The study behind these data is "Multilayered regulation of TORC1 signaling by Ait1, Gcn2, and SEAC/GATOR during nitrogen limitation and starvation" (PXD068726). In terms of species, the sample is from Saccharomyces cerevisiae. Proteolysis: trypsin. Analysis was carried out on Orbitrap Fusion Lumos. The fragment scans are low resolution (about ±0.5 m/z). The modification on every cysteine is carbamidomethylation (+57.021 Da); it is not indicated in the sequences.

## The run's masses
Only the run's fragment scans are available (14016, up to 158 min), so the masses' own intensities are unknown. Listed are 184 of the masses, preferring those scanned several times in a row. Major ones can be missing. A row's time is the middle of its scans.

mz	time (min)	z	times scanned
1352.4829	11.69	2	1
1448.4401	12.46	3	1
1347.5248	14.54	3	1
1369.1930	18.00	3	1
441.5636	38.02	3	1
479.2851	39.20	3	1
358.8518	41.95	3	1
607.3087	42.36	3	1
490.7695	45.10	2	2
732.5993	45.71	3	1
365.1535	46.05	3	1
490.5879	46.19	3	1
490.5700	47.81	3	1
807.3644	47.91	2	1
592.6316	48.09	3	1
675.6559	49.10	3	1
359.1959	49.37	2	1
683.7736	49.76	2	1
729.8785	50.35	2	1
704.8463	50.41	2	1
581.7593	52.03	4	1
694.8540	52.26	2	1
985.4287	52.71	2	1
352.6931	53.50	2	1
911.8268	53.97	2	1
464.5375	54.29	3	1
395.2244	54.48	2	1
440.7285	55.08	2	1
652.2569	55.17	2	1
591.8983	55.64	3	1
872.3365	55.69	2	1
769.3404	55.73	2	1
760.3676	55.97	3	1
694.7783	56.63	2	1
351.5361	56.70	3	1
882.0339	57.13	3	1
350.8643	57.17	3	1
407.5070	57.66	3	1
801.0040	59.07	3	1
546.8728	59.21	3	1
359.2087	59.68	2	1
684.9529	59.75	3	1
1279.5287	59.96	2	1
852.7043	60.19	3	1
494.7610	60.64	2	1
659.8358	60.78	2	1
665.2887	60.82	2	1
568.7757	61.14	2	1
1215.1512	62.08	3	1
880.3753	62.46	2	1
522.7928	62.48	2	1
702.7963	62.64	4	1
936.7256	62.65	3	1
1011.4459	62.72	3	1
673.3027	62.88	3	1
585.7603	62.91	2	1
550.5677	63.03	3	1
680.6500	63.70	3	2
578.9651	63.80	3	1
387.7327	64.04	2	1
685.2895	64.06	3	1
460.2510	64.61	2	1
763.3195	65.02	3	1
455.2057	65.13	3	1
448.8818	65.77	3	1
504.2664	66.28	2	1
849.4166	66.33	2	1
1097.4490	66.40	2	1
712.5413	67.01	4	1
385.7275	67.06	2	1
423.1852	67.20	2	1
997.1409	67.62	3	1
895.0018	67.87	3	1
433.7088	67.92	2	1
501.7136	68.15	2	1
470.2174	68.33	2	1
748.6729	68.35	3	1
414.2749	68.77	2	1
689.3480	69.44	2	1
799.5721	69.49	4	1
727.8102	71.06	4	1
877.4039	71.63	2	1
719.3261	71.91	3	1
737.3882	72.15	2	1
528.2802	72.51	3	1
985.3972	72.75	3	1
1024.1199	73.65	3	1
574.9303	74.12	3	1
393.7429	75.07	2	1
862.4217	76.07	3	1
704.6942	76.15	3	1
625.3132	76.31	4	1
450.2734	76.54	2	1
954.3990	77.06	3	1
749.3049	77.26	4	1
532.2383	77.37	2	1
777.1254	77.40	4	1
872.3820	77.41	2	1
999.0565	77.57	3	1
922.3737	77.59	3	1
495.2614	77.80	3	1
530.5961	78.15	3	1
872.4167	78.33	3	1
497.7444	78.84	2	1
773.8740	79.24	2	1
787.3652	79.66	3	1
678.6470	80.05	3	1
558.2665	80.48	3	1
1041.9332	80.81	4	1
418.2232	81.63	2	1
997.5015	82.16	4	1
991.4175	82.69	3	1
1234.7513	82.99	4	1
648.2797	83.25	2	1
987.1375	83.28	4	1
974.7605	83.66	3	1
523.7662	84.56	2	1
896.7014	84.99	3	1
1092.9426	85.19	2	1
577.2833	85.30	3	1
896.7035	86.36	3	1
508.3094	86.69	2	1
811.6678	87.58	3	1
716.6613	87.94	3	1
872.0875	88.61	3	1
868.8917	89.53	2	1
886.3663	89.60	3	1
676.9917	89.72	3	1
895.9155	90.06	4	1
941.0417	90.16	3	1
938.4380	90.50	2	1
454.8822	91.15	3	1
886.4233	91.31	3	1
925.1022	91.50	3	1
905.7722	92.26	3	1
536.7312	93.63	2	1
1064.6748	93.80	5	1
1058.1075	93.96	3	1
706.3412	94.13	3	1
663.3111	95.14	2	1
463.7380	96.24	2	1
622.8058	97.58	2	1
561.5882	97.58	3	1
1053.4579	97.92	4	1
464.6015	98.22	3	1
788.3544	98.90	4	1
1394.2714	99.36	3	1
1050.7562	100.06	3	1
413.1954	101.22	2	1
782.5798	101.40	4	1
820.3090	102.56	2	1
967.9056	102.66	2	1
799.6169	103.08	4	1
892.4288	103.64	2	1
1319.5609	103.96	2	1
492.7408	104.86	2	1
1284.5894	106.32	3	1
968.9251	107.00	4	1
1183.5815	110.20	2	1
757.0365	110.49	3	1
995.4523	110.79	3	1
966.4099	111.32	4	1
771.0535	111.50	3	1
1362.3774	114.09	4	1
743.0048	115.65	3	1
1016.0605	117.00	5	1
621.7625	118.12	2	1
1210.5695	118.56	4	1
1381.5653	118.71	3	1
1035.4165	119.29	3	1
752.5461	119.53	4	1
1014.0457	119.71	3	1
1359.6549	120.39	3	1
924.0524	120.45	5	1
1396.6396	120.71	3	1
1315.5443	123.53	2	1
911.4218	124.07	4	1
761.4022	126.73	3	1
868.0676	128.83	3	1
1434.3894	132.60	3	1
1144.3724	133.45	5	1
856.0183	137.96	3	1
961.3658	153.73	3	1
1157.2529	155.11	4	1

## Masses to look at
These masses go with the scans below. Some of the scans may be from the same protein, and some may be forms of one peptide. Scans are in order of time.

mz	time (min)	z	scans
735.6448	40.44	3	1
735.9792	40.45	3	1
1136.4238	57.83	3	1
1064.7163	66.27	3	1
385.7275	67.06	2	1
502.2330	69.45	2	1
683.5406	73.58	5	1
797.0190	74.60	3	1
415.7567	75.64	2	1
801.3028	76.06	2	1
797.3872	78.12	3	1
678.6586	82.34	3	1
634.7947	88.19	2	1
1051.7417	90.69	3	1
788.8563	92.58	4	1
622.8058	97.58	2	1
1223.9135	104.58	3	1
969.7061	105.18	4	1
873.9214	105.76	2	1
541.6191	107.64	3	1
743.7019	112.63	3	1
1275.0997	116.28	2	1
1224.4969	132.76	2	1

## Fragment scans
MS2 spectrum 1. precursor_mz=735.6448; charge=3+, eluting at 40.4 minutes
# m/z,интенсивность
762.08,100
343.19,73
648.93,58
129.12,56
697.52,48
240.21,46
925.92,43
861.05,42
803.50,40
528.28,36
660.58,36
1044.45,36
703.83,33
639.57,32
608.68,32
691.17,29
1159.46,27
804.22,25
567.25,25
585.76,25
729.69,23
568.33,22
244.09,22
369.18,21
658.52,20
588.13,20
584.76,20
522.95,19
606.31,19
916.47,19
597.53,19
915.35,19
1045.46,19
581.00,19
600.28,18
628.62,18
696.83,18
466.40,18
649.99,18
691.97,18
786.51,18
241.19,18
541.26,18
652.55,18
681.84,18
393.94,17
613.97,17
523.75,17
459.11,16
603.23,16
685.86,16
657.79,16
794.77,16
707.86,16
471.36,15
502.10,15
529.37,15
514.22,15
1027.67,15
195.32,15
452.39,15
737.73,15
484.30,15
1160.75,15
Candidates:
* EKEDT[Phospho]PEHDEEEEGKPAR (prob. 99%)
What each peak is: 343.19 is y3, 471.36 is y4, 528.28 is y5, 786.51 is y7, 393.94 is y7^2, 915.35 is y8, 1044.45 is y9, 522.95 is y9^2, 1159.46 is y10, 648.93 is y11^2, 762.08 is y13^2, 502.10 is b4, 803.50 is y14-H3PO4^2, 861.05 is y15-H3PO4^2, 369.18 is b3-H2O, 729.69 is parent-H2O^3, 529.37 is y5 M+1, 1045.46 is y9 M+1

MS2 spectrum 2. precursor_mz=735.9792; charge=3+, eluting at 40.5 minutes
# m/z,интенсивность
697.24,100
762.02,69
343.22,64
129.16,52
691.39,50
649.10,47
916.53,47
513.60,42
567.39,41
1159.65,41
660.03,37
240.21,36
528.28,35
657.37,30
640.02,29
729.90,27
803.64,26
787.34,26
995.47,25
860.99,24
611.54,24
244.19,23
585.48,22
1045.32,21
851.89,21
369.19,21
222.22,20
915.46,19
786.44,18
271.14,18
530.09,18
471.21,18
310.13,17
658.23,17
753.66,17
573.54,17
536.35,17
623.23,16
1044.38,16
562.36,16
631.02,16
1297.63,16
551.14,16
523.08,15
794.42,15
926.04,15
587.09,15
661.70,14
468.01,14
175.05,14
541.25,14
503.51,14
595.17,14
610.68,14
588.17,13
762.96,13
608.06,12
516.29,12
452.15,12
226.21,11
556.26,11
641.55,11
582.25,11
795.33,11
Candidates:
* EKEDT[Phospho]PEHDEEEEGKPAR with an M+1 precursor (prob. 99%)
What each peak is: 175.05 is y1, 343.22 is y3, 471.21 is y4, 528.28 is y5, 657.37 is y6, 786.44 is y7, 915.46 is y8, 1044.38 is y9, 523.08 is y9^2, 1159.65 is y10, 649.10 is y11^2, 762.02 is y13^2, 803.64 is y14-H3PO4^2, 860.99 is y15-H3PO4^2, 240.21 is b2-H2O, 369.19 is b3-H2O, 729.90 is parent-H2O^3

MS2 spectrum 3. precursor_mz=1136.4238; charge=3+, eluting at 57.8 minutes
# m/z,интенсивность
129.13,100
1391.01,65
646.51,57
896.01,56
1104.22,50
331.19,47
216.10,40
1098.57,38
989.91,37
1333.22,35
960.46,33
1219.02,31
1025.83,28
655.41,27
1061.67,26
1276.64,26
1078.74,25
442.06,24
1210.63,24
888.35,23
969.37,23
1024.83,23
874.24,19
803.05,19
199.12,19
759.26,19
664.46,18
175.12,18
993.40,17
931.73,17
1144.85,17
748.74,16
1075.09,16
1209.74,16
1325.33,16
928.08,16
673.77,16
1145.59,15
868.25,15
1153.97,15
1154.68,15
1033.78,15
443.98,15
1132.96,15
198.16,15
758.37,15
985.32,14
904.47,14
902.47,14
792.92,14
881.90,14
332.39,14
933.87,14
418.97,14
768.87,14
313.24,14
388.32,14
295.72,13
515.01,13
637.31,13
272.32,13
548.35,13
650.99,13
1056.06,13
Candidates:
* SKDAQDNDEEEEEGES[Phospho]DEEEEEGEEERR (prob. 98%)
What each peak is: 175.12 is y1, 388.32 is y6^2, 904.47 is y7, 646.51 is y10^2, 1325.33 is y21^2, 216.10 is b2, 759.26 is b7, 874.24 is b8, 758.37 is y6-NH3, 896.01 is y15-H3PO4^2, 1024.83 is y17-H3PO4^2, 1153.97 is y19-H3PO4^2, 1333.22 is y22-H3PO4^2, 1391.01 is y23-H3PO4^2, 198.16 is b2-H2O, 199.12 is b2-NH3, 313.24 is y2-H2O or b3-H2O, 331.19 is y2 or b3, 960.46 is y16-H3PO4^2 or y23^3, 985.32 is b9-H2O or b17-H2O^2, 1104.22 is parent-H3PO4^3

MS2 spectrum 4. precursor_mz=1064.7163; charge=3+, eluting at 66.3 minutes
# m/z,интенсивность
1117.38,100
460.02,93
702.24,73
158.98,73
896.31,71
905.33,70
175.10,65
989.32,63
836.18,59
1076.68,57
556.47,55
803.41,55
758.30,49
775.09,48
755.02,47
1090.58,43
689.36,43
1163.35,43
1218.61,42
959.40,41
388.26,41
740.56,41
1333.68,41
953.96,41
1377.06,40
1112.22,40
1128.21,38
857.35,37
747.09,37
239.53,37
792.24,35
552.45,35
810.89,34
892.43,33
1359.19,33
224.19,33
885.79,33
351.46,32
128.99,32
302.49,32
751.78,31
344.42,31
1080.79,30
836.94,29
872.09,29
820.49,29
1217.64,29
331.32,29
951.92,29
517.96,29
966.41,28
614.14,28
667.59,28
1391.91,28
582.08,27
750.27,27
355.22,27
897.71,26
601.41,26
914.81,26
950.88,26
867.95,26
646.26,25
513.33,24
Candidates:
* DAQDNDEEEEEGES[Phospho]DEEEEEGEEERR (prob. 90%)
What each peak is: 175.10 is y1, 331.32 is y2, 460.02 is y3, 775.09 is y6, 582.08 is y9^2, 646.26 is y10^2, 950.88 is b16^2, 1080.79 is b18^2, 158.98 is a2, 820.49 is b14-H2O^2 or b14-NH3^2

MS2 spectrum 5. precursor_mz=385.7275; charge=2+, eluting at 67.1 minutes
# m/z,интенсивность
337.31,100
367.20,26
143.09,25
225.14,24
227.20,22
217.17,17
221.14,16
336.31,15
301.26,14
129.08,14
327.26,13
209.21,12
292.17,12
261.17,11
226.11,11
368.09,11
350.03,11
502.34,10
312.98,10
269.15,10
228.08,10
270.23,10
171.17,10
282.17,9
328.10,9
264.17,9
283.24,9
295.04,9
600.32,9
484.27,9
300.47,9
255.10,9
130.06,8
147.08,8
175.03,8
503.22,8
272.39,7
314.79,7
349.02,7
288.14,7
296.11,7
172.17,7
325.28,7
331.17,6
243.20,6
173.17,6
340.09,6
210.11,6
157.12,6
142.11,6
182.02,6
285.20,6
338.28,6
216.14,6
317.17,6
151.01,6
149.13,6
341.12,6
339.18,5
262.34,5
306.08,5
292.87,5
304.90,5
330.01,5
Candidates: no peptide assigned

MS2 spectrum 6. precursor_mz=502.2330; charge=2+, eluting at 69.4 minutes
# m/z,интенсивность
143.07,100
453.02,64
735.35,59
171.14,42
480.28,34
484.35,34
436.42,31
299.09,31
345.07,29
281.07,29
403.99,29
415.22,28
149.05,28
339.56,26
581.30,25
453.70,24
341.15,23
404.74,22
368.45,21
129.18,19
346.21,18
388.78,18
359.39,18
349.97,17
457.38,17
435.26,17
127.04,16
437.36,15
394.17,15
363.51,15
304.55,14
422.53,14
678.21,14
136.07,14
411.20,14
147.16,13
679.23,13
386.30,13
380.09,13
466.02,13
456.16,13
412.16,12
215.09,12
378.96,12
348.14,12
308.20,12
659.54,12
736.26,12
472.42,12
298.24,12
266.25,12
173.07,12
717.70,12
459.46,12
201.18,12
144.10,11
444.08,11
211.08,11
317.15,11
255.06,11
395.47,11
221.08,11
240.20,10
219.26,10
Candidates:
* GIGPTYST[Phospho]K (prob. 55%)
* GIGPTYS[Phospho]TK (prob. 40%)
The peaks do not settle the modification site.
What each peak is, assuming the first: 147.16 is y1, 415.22 is y3, 171.14 is b2, 317.15 is y3-H3PO4, 480.28 is y4-H3PO4, 581.30 is y5-H3PO4, 678.21 is y6-H3PO4, 735.35 is y7-H3PO4, 143.07 is a2, 453.02 is parent-H3PO4^2, 136.07 is imm. Y, 736.26 is y7-H3PO4 M+1

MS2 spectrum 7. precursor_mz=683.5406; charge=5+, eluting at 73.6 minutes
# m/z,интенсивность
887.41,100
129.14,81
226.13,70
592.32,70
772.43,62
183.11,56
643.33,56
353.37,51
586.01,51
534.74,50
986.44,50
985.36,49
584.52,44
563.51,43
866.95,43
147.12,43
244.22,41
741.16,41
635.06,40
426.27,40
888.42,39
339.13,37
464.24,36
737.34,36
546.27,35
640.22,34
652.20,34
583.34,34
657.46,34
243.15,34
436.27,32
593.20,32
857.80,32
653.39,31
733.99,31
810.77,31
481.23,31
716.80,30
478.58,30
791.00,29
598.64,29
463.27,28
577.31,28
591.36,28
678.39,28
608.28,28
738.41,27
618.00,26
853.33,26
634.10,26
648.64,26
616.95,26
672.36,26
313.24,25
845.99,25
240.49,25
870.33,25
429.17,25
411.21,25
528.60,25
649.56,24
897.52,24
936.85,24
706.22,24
Candidates:
* QQSHQPQVLHHQTSLKPIQNVDEGCIS[Phospho]PK (prob. 90%)
What each peak is: 147.12 is y1, 244.22 is y2, 411.21 is y3, 741.16 is y6, 870.33 is y7, 985.36 is y8, 481.23 is b4, 706.22 is b6, 226.13 is y2-H2O, 313.24 is y3-H3PO4, 426.27 is y4-H3PO4, 643.33 is y6-H3PO4, 772.43 is y7-H3PO4, 853.33 is y7-NH3, 887.41 is y8-H3PO4, 986.44 is y9-H3PO4, 463.27 is b4-H2O, 678.39 is a6, 129.14 is y1-H2O or b2^2, 592.32 is b10^2 or b5-NH3, 888.42 is y8-H3PO4 M+1

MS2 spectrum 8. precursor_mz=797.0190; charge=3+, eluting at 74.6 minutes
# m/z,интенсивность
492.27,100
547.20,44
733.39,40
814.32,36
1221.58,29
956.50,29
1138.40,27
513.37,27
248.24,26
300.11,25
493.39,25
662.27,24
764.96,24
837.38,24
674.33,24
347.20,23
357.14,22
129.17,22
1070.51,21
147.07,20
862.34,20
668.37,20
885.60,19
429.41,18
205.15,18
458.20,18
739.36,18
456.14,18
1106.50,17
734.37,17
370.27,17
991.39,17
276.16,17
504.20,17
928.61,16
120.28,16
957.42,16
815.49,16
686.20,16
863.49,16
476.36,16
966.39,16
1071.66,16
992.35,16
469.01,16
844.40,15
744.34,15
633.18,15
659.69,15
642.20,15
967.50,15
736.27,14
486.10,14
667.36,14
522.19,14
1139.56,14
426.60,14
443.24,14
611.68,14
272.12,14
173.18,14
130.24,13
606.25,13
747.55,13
Candidates:
* RKLDEGDAANT[Phospho]GDETEDPFTK (prob. 98%)
What each peak is: 147.07 is y1, 248.24 is y2, 492.27 is y4, 736.27 is y6, 837.38 is y7, 966.39 is y8, 1138.40 is y10, 513.37 is b4, 642.20 is b5, 814.32 is b7, 885.60 is b8, 443.24 is b8^2, 956.50 is b9, 1070.51 is b10, 1221.58 is y11-H3PO4, 668.37 is y12-H3PO4^2, 370.27 is a3, 129.17 is a1 or y1-H2O, 493.39 is y4 M+1, 815.49 is b7 M+1, 957.42 is b9 M+1, 1139.56 is y10 M+1

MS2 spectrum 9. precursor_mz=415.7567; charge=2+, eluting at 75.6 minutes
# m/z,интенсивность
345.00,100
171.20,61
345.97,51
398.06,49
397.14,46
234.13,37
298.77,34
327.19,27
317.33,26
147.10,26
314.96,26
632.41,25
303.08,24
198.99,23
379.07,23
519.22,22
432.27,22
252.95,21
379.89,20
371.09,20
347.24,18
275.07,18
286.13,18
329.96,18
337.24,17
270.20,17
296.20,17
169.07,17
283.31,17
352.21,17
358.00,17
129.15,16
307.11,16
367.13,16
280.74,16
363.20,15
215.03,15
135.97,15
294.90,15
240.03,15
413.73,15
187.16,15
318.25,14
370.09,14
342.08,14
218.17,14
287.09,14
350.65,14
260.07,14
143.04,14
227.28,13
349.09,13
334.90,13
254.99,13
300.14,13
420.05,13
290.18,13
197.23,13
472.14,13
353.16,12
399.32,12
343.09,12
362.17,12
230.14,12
Candidates:
* VVLGDLSK (prob. 55%)
What each peak is: 147.10 is y1, 234.13 is y2, 347.24 is y3, 519.22 is y5, 632.41 is y6, 171.20 is a2

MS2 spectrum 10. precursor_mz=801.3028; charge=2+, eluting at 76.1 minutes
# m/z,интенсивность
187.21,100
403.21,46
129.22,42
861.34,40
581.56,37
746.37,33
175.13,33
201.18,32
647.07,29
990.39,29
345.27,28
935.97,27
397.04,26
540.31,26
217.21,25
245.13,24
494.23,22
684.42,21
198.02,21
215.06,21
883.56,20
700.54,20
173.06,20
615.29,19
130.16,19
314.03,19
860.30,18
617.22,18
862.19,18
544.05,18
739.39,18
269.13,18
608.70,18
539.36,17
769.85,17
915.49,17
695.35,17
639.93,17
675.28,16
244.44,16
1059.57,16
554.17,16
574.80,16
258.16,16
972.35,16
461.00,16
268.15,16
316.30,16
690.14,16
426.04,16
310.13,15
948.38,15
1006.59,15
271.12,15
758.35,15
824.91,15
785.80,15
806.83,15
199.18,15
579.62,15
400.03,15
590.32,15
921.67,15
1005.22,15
Candidates:
* AEDES[Phospho]EDVEDVER (prob. 99%)
What each peak is: 175.13 is y1, 403.21 is y3, 746.37 is y6, 861.34 is y7, 990.39 is y8, 201.18 is b2, 173.06 is a2, 862.19 is y7 M+1

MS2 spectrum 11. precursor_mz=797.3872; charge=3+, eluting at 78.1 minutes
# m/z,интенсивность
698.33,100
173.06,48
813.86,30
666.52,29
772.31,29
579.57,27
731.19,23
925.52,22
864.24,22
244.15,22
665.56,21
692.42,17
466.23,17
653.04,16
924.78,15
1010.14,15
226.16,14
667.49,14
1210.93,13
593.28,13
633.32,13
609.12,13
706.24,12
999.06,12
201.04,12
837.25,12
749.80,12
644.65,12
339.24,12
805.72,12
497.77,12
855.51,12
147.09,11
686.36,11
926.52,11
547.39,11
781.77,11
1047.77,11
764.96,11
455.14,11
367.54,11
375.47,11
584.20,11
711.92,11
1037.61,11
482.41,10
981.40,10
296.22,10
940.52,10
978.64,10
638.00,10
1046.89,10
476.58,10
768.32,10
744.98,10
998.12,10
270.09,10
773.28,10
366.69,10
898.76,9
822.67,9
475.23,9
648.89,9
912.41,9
Candidates:
* TVPPTAVNSTLNSTHGTETAS[Phospho]PK (prob. 75%)
* TVPPTAVNSTLNSTHGT[Phospho]ETASPK (prob. 10%)
* TVPPTAVNSTLNSTHGTET[Phospho]ASPK (prob. 10%)
The peaks do not settle the modification site.
What each peak is, assuming the first: 147.09 is y1, 244.15 is y2, 711.92 is y13^2, 805.72 is y15^2, 912.41 is y17^2, 201.04 is b2, 692.42 is b14^2, 226.16 is y2-H2O, 772.31 is y8-H3PO4, 173.06 is a2, 270.09 is a3, 698.33 is y20^3 or y21-H3PO4^3, 1046.89 is y20^2 or y21-H3PO4^2, 764.96 is parent-H3PO4^3, 773.28 is y8-H3PO4 M+1

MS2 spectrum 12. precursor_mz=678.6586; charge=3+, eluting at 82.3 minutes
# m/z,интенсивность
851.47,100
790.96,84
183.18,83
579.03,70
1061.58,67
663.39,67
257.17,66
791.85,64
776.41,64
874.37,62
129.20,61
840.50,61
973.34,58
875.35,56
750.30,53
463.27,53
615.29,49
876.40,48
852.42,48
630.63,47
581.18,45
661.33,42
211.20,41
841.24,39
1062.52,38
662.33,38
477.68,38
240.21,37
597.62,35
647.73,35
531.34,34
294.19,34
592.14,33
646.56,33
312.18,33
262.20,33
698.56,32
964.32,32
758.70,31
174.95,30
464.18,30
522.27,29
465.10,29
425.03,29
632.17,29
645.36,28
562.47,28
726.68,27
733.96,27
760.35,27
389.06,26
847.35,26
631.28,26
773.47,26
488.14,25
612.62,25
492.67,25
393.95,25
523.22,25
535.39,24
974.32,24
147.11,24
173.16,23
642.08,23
Candidates:
* KTYS[Phospho]AENVPLTSTVSNDK (prob. 45%)
* KT[Phospho]YSAENVPLTSTVSNDK (prob. 40%)
* KTY[Phospho]SAENVPLTSTVSNDK (prob. 15%)
The peaks do not settle the modification site.
What each peak is, assuming the first: 147.11 is y1, 262.20 is y2, 463.27 is y4, 562.47 is y5, 663.39 is y6, 750.30 is y7, 851.47 is y8, 1061.58 is y10, 531.34 is y10^2, 581.18 is y11^2, 631.28 is b5, 760.35 is b6, 874.37 is b7, 973.34 is b8, 645.36 is y6-H2O, 522.27 is y10-H2O^2, 776.41 is b7-H3PO4, 389.06 is b7-H3PO4^2, 852.42 is y8 M+1, 974.32 is b8 M+1, 1062.52 is y10 M+1

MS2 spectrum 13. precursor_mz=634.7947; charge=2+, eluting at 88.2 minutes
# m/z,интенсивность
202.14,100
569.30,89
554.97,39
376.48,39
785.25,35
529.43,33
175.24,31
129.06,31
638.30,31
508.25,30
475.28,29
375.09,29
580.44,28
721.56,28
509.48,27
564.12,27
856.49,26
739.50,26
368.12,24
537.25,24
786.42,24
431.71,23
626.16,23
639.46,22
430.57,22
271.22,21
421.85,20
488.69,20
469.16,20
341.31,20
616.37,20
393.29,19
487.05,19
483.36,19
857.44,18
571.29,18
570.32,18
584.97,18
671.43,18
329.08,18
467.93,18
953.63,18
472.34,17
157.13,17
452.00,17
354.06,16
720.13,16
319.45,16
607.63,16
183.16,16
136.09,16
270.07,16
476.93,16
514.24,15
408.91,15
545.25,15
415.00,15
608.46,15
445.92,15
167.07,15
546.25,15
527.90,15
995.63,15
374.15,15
Candidates:
* SNLAM[Oxidation]S[Phospho]PPSIR (prob. 99%)
What each peak is: 175.24 is y1, 375.09 is y3, 472.34 is y4, 569.30 is y5, 202.14 is b2, 157.13 is y1-H2O, 271.22 is y2-NH3, 638.30 is y6-H3PO4, 785.25 is y7-H3PO4, 856.49 is y8-H3PO4, 368.12 is b4-H2O, 570.32 is y5 M+1, 857.44 is y8-H3PO4 M+1

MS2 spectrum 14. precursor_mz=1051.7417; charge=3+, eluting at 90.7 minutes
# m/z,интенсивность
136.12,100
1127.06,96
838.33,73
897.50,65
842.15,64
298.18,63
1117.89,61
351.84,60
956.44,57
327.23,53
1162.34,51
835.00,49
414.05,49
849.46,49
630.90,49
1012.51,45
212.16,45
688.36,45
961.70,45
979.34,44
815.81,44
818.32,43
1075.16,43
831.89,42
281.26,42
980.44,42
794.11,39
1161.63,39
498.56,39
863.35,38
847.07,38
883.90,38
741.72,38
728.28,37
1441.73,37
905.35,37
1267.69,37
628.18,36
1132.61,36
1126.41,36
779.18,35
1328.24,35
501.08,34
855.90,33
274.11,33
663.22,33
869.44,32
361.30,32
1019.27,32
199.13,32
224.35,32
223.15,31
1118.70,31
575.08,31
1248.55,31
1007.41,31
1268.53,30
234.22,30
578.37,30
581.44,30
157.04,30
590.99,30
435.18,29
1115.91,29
Candidates:
* YSDS[Phospho]PNSAPNDSYFSSSSSHNSCSFGER (prob. 65%)
* YS[Phospho]DSPNSAPNDSYFSSSSSHNSCSFGER (prob. 10%)
The peaks do not settle the modification site.
What each peak is, assuming the first: 361.30 is y3, 956.44 is y8, 590.99 is y10^2, 1267.69 is y11, 1441.73 is y13, 838.33 is y15^2, 1126.41 is y20^2, 1162.34 is y21^2, 157.04 is y1-H2O, 435.18 is b4-H3PO4, 223.15 is a2, 842.15 is y7 or y23^3, 1019.27 is parent-H3PO4^3, 136.12 is imm. Y, 1268.53 is y11 M+1

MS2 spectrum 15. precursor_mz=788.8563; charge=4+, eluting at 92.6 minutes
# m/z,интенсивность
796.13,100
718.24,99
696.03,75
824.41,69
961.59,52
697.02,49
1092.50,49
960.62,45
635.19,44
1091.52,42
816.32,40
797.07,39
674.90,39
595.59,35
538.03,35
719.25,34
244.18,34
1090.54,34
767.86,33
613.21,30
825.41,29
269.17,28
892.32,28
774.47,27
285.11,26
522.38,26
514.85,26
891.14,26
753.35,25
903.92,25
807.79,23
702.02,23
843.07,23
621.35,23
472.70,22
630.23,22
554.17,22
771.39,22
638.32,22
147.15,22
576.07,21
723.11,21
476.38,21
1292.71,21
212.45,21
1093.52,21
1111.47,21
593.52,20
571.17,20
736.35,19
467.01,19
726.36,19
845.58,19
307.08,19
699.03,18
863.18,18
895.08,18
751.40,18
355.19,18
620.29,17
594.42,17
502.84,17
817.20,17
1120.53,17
Candidates:
* S[Phospho]RES[Phospho]ITPNGMDDVSISNVEHPRPTEPK (prob. 85%)
* S[Phospho]RESIT[Phospho]PNGMDDVSISNVEHPRPTEPK (prob. 10%)
The peaks do not settle the modification site.
What each peak is, assuming the first: 147.15 is y1, 244.18 is y2, 571.17 is y5, 824.41 is y7, 961.59 is y8, 1090.54 is y9, 595.59 is y10^2, 696.03 is y12^2, 796.13 is y14^2, 845.58 is y15^2, 960.62 is y17^2, 1111.47 is y20^2, 620.29 is b4, 674.90 is b11^2, 307.08 is b2-NH3, 635.19 is b5-H3PO4, 736.35 is b6-H3PO4, 502.84 is b9-H3PO4^2, 355.19 is b3-H3PO4 or y3-H2O, 816.32 is b6-H2O or b14-H2O^2

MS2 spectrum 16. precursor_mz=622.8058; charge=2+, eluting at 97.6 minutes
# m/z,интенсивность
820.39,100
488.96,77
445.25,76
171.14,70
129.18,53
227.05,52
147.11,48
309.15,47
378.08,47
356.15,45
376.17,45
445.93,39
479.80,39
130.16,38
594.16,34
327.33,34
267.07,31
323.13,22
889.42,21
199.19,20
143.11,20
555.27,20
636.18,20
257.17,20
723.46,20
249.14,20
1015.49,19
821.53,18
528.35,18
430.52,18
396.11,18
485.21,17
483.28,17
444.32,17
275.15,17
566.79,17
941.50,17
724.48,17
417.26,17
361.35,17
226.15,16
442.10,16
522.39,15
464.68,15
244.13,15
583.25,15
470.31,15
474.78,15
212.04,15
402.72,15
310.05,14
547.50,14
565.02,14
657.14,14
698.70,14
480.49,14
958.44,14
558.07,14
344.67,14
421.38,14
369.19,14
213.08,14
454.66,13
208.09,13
Candidates:
* LGS[Phospho]SPSFLTQK (prob. 60%)
* LGSS[Phospho]PSFLTQK (prob. 35%)
The peaks do not settle the modification site.
What each peak is, assuming the first: 147.11 is y1, 275.15 is y2, 376.17 is y3, 636.18 is y5, 723.46 is y6, 820.39 is y7, 171.14 is b2, 257.17 is y2-H2O, 889.42 is y8-H2O, 327.33 is b4-H3PO4, 143.11 is a2, 488.96 is y9-H3PO4^2 or y4, 821.53 is y7 M+1

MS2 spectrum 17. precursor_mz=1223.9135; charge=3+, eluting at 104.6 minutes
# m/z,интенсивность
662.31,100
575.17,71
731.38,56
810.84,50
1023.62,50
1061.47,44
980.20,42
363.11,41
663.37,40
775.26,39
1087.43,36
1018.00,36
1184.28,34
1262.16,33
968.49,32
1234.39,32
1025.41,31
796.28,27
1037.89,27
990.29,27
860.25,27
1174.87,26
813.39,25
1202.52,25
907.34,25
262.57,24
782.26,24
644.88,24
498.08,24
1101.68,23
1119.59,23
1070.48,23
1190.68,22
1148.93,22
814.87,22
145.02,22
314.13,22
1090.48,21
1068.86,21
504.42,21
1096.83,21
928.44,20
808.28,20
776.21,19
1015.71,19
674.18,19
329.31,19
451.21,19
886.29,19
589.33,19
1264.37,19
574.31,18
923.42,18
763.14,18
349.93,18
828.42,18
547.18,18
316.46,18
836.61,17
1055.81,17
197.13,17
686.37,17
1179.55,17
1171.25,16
Candidates:
* NRTPFDGTSIISEGNESLQSTNSNESQISPDSTR with an M+1 precursor (prob. 85%)
What each peak is: 363.11 is y3, 575.17 is y5, 662.31 is y6, 775.26 is y7, 990.29 is y9, 1119.59 is y10, 1190.68 is y22^2, 1234.39 is y23^2, 731.38 is b6, 1202.52 is b11, 1023.62 is b19^2, 1174.87 is b22^2, 886.29 is y8-NH3, 451.21 is b4-H2O, 663.37 is y6 M+1, 776.21 is y7 M+1

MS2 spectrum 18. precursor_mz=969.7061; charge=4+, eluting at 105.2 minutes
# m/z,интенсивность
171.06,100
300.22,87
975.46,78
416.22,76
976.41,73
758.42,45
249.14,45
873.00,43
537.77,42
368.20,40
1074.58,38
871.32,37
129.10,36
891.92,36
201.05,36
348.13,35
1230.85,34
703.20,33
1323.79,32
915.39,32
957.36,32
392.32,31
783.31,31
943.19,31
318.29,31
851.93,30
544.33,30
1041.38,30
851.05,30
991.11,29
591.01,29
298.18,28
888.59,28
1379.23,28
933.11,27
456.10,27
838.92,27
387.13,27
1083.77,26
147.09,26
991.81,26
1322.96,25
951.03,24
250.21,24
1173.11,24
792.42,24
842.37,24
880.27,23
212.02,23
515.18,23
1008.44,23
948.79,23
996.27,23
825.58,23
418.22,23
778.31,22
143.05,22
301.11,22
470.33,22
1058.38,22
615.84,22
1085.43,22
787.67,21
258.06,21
Candidates:
* VAEFLGSTSQISDTEFEHDPEAS[Phospho]SGVVSSEQKPTAK with an M+1 precursor (prob. 45%)
* VAEFLGSTSQISDTEFEHDPEASS[Phospho]GVVSSEQKPTAK with an M+1 precursor (prob. 35%)
The peaks do not settle the modification site.
What each peak is, assuming the first: 147.09 is y1, 416.22 is y4, 544.33 is y5, 888.59 is y8, 975.46 is y9, 1074.58 is y10, 537.77 is y10^2, 615.84 is y12^2, 778.31 is y15^2, 948.79 is y18^2, 171.06 is b2, 300.22 is b3, 1322.96 is b24^2, 129.10 is y1-H2O, 1008.44 is y19-H2O^2, 1379.23 is y26-H3PO4^2, 143.05 is a2, 1230.85 is y12 or b23-H3PO4^2

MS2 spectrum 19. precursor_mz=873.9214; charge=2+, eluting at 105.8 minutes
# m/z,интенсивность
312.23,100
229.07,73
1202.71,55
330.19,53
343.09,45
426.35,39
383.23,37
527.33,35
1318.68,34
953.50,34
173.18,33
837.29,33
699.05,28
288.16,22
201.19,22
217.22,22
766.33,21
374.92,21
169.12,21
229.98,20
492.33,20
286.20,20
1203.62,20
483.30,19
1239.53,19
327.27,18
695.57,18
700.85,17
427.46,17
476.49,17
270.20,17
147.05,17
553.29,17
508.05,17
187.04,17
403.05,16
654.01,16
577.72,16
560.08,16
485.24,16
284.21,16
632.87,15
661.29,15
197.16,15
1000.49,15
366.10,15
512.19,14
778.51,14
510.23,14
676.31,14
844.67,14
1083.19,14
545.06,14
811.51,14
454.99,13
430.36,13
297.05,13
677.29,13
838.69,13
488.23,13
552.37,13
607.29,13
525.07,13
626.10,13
Candidates:
* LDTVSDYAASVTT[Phospho]PVK (prob. 85%)
* LDTVSDYAAS[Phospho]VTTPVK (prob. 5%)
* LDTVSDYAASVT[Phospho]TPVK (prob. 5%)
The peaks do not settle the modification site.
What each peak is, assuming the first: 147.05 is y1, 343.09 is y3, 811.51 is y7, 953.50 is y9, 1318.68 is y12, 229.07 is b2, 330.19 is b3, 426.35 is y4-H3PO4, 527.33 is y5-H3PO4, 312.23 is b3-H2O, 201.19 is a2, 488.23 is a5, 766.33 is a7, 607.29 is y5-H2O or y11-H2O^2

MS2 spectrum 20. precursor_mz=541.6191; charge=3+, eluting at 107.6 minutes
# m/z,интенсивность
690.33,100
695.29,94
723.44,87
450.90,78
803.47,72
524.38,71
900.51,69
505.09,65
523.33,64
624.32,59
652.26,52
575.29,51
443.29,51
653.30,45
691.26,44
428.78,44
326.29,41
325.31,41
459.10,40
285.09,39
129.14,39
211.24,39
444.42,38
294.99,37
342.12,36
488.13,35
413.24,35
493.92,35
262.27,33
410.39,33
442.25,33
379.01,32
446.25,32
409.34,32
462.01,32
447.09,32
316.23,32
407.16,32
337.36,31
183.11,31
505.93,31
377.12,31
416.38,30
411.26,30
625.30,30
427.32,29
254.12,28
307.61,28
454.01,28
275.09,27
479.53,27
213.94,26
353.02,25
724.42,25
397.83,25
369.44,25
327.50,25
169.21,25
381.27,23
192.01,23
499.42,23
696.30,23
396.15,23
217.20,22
Candidates:
* RFGSGFAPLDEALSR (prob. 99%)
What each peak is: 262.27 is y2, 446.25 is y4, 575.29 is y5, 690.33 is y6, 803.47 is y7, 900.51 is y8, 450.90 is y8^2, 652.26 is b6, 723.44 is b7, 129.14 is a1, 691.26 is y6 M+1, 724.42 is b7 M+1

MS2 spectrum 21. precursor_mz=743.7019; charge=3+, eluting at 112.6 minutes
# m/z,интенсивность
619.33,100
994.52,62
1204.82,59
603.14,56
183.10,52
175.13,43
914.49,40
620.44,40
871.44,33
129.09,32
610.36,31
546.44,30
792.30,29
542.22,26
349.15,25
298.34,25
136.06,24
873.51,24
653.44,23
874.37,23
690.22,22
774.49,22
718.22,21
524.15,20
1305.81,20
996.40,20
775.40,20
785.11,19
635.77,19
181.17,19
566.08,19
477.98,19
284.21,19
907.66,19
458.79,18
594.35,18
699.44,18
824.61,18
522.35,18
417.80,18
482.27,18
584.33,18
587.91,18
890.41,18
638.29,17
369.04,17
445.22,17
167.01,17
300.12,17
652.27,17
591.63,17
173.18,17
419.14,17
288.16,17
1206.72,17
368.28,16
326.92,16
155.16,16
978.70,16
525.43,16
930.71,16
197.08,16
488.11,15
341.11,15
Candidates:
* EATT[Phospho]PTIETPISCKPSLFR with an M+1 precursor (prob. 80%)
* EAT[Phospho]TPTIETPISCKPSLFR with an M+1 precursor (prob. 15%)
The peaks do not settle the modification site.
What each peak is, assuming the first: 175.13 is y1, 522.35 is y4, 619.33 is y5, 994.52 is y8, 1204.82 is y10, 603.14 is y10^2, 1305.81 is y11, 653.44 is y11^2, 718.22 is y12^2, 774.49 is y13^2, 873.51 is y15^2, 610.36 is y16-H3PO4^3, 183.10 is b2-H2O, 284.21 is b3-H2O, 482.27 is b5-H3PO4, 652.27 is b12-H2O^2, 978.70 is b18-H3PO4^2, 173.18 is a2, 620.44 is y5 M+1

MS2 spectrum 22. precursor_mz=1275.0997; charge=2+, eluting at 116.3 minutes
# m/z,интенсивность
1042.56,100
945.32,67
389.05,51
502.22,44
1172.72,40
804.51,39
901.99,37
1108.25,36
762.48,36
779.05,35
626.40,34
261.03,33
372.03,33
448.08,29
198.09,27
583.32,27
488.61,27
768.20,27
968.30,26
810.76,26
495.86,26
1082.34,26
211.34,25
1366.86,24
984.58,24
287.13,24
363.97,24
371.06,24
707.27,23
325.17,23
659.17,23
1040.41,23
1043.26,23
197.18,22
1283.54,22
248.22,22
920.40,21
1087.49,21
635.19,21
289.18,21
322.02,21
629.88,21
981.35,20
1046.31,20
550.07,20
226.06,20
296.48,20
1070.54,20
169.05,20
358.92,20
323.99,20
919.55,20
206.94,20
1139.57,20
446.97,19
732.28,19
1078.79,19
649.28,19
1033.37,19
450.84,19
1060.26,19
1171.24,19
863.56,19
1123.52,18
Candidates:
* DGNFPTFSNNANNLPNDVDIQNK with an M+1 precursor (prob. 75%)
What each peak is: 261.03 is y2, 389.05 is y3, 502.22 is y4, 945.32 is y8, 1042.56 is y9, 635.19 is y11^2, 287.13 is b3, 779.05 is b7, 371.06 is y3-H2O, 372.03 is y3-NH3, 626.40 is y11-H2O^2

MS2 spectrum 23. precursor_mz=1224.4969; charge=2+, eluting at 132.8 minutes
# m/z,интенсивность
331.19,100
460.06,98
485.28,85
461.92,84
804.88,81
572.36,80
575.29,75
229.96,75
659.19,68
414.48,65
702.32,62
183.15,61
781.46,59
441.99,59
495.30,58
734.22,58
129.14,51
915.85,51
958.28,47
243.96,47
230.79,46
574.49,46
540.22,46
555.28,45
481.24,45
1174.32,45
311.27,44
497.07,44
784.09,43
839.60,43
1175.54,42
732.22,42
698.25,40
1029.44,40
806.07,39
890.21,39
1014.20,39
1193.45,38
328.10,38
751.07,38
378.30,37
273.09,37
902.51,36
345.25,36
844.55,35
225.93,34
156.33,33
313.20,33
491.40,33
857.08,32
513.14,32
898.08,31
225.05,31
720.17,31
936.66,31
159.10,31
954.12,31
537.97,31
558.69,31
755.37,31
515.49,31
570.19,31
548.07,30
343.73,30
Candidates:
* DNDDMEIDDLDTELGSSAT[Phospho]PSK (prob. 80%)
* DNDDMEIDDLDT[Phospho]ELGSSATPSK (prob. 10%)
The peaks do not settle the modification site.
What each peak is, assuming the first: 331.19 is y3, 229.96 is b2, 460.06 is b4, 720.17 is b6, 485.28 is y5-H3PO4, 659.19 is y7-H3PO4

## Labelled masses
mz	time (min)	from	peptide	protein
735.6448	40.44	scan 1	EKEDT[Phospho]PEHDEEEEGKPAR	TAF2
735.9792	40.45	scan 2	EKEDT[Phospho]PEHDEEEEGKPAR with an M+1 precursor	TAF2
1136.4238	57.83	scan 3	SKDAQDNDEEEEEGES[Phospho]DEEEEEGEEERR	TAF2
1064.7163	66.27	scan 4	DAQDNDEEEEEGES[Phospho]DEEEEEGEEERR	TAF2
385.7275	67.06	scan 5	unassigned	-
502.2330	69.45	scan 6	GIGPTYST[Phospho]K (site uncertain)	ADE12
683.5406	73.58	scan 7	QQSHQPQVLHHQTSLKPIQNVDEGCIS[Phospho]PK	KCS1
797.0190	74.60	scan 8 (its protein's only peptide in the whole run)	RKLDEGDAANT[Phospho]GDETEDPFTK	UBC6 (rests on one peptide)
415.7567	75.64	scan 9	VVLGDLSK (uncertain)	LYS2, if the peptide is right
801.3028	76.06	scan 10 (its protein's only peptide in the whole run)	AEDES[Phospho]EDVEDVER	CDC34 (rests on one peptide)
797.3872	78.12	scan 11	TVPPTAVNSTLNSTHGTETAS[Phospho]PK (site uncertain)	CYR1
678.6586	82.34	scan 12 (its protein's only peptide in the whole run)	KTYS[Phospho]AENVPLTSTVSNDK (site uncertain)	RGC1 (rests on one peptide)
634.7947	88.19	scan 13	SNLAM[Oxidation]S[Phospho]PPSIR	CYR1
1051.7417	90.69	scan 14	YSDS[Phospho]PNSAPNDSYFSSSSSHNSCSFGER (uncertain)	KCS1, if the peptide is right
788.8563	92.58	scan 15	S[Phospho]RES[Phospho]ITPNGMDDVSISNVEHPRPTEPK (site uncertain)	CYR1
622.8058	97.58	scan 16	LGS[Phospho]SPSFLTQK (site uncertain)	KCS1
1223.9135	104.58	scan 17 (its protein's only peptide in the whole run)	NRTPFDGTSIISEGNESLQSTNSNESQISPDSTR with an M+1 precursor	YGL140C (rests on one peptide)
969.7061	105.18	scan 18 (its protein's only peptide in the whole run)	VAEFLGSTSQISDTEFEHDPEAS[Phospho]SGVVSSEQKPTAK with an M+1 precursor (only a guess)	SLD2, if the peptide is right (rests on one peptide)
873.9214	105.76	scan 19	LDTVSDYAASVTT[Phospho]PVK (site uncertain)	SPC105
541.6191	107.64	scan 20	RFGSGFAPLDEALSR	HIS3
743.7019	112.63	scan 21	EATT[Phospho]PTIETPISCKPSLFR with an M+1 precursor (site uncertain)	CYR1
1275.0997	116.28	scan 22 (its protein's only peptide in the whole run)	DGNFPTFSNNANNLPNDVDIQNK with an M+1 precursor (uncertain)	YGL140C, if the peptide is right (rests on one peptide)
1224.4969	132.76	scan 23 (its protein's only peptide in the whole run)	DNDDMEIDDLDTELGSSAT[Phospho]PSK (site uncertain)	PTC3 (rests on one peptide)

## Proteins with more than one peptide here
- Scans 1, 2, 3 and 4: 3 peptides of Transcription initiation factor TFIID subunit 2 (TAF2, P23255). These scans cover residues 264-281 and 303-330 of its 1407 residues.
- Scans 7 and 16: 2 peptides of Inositol hexakisphosphate kinase 1 (KCS1, Q12494). These scans cover residues 157-185 and 578-588 of its 1050 residues. Scan 14 may belong here too.
- Scans 11, 13, 15 and 21: 4 peptides of Adenylate cyclase (CYR1, P08678). These scans cover residues 75-101, 368-386, 400-422 and 554-564 of its 2026 residues.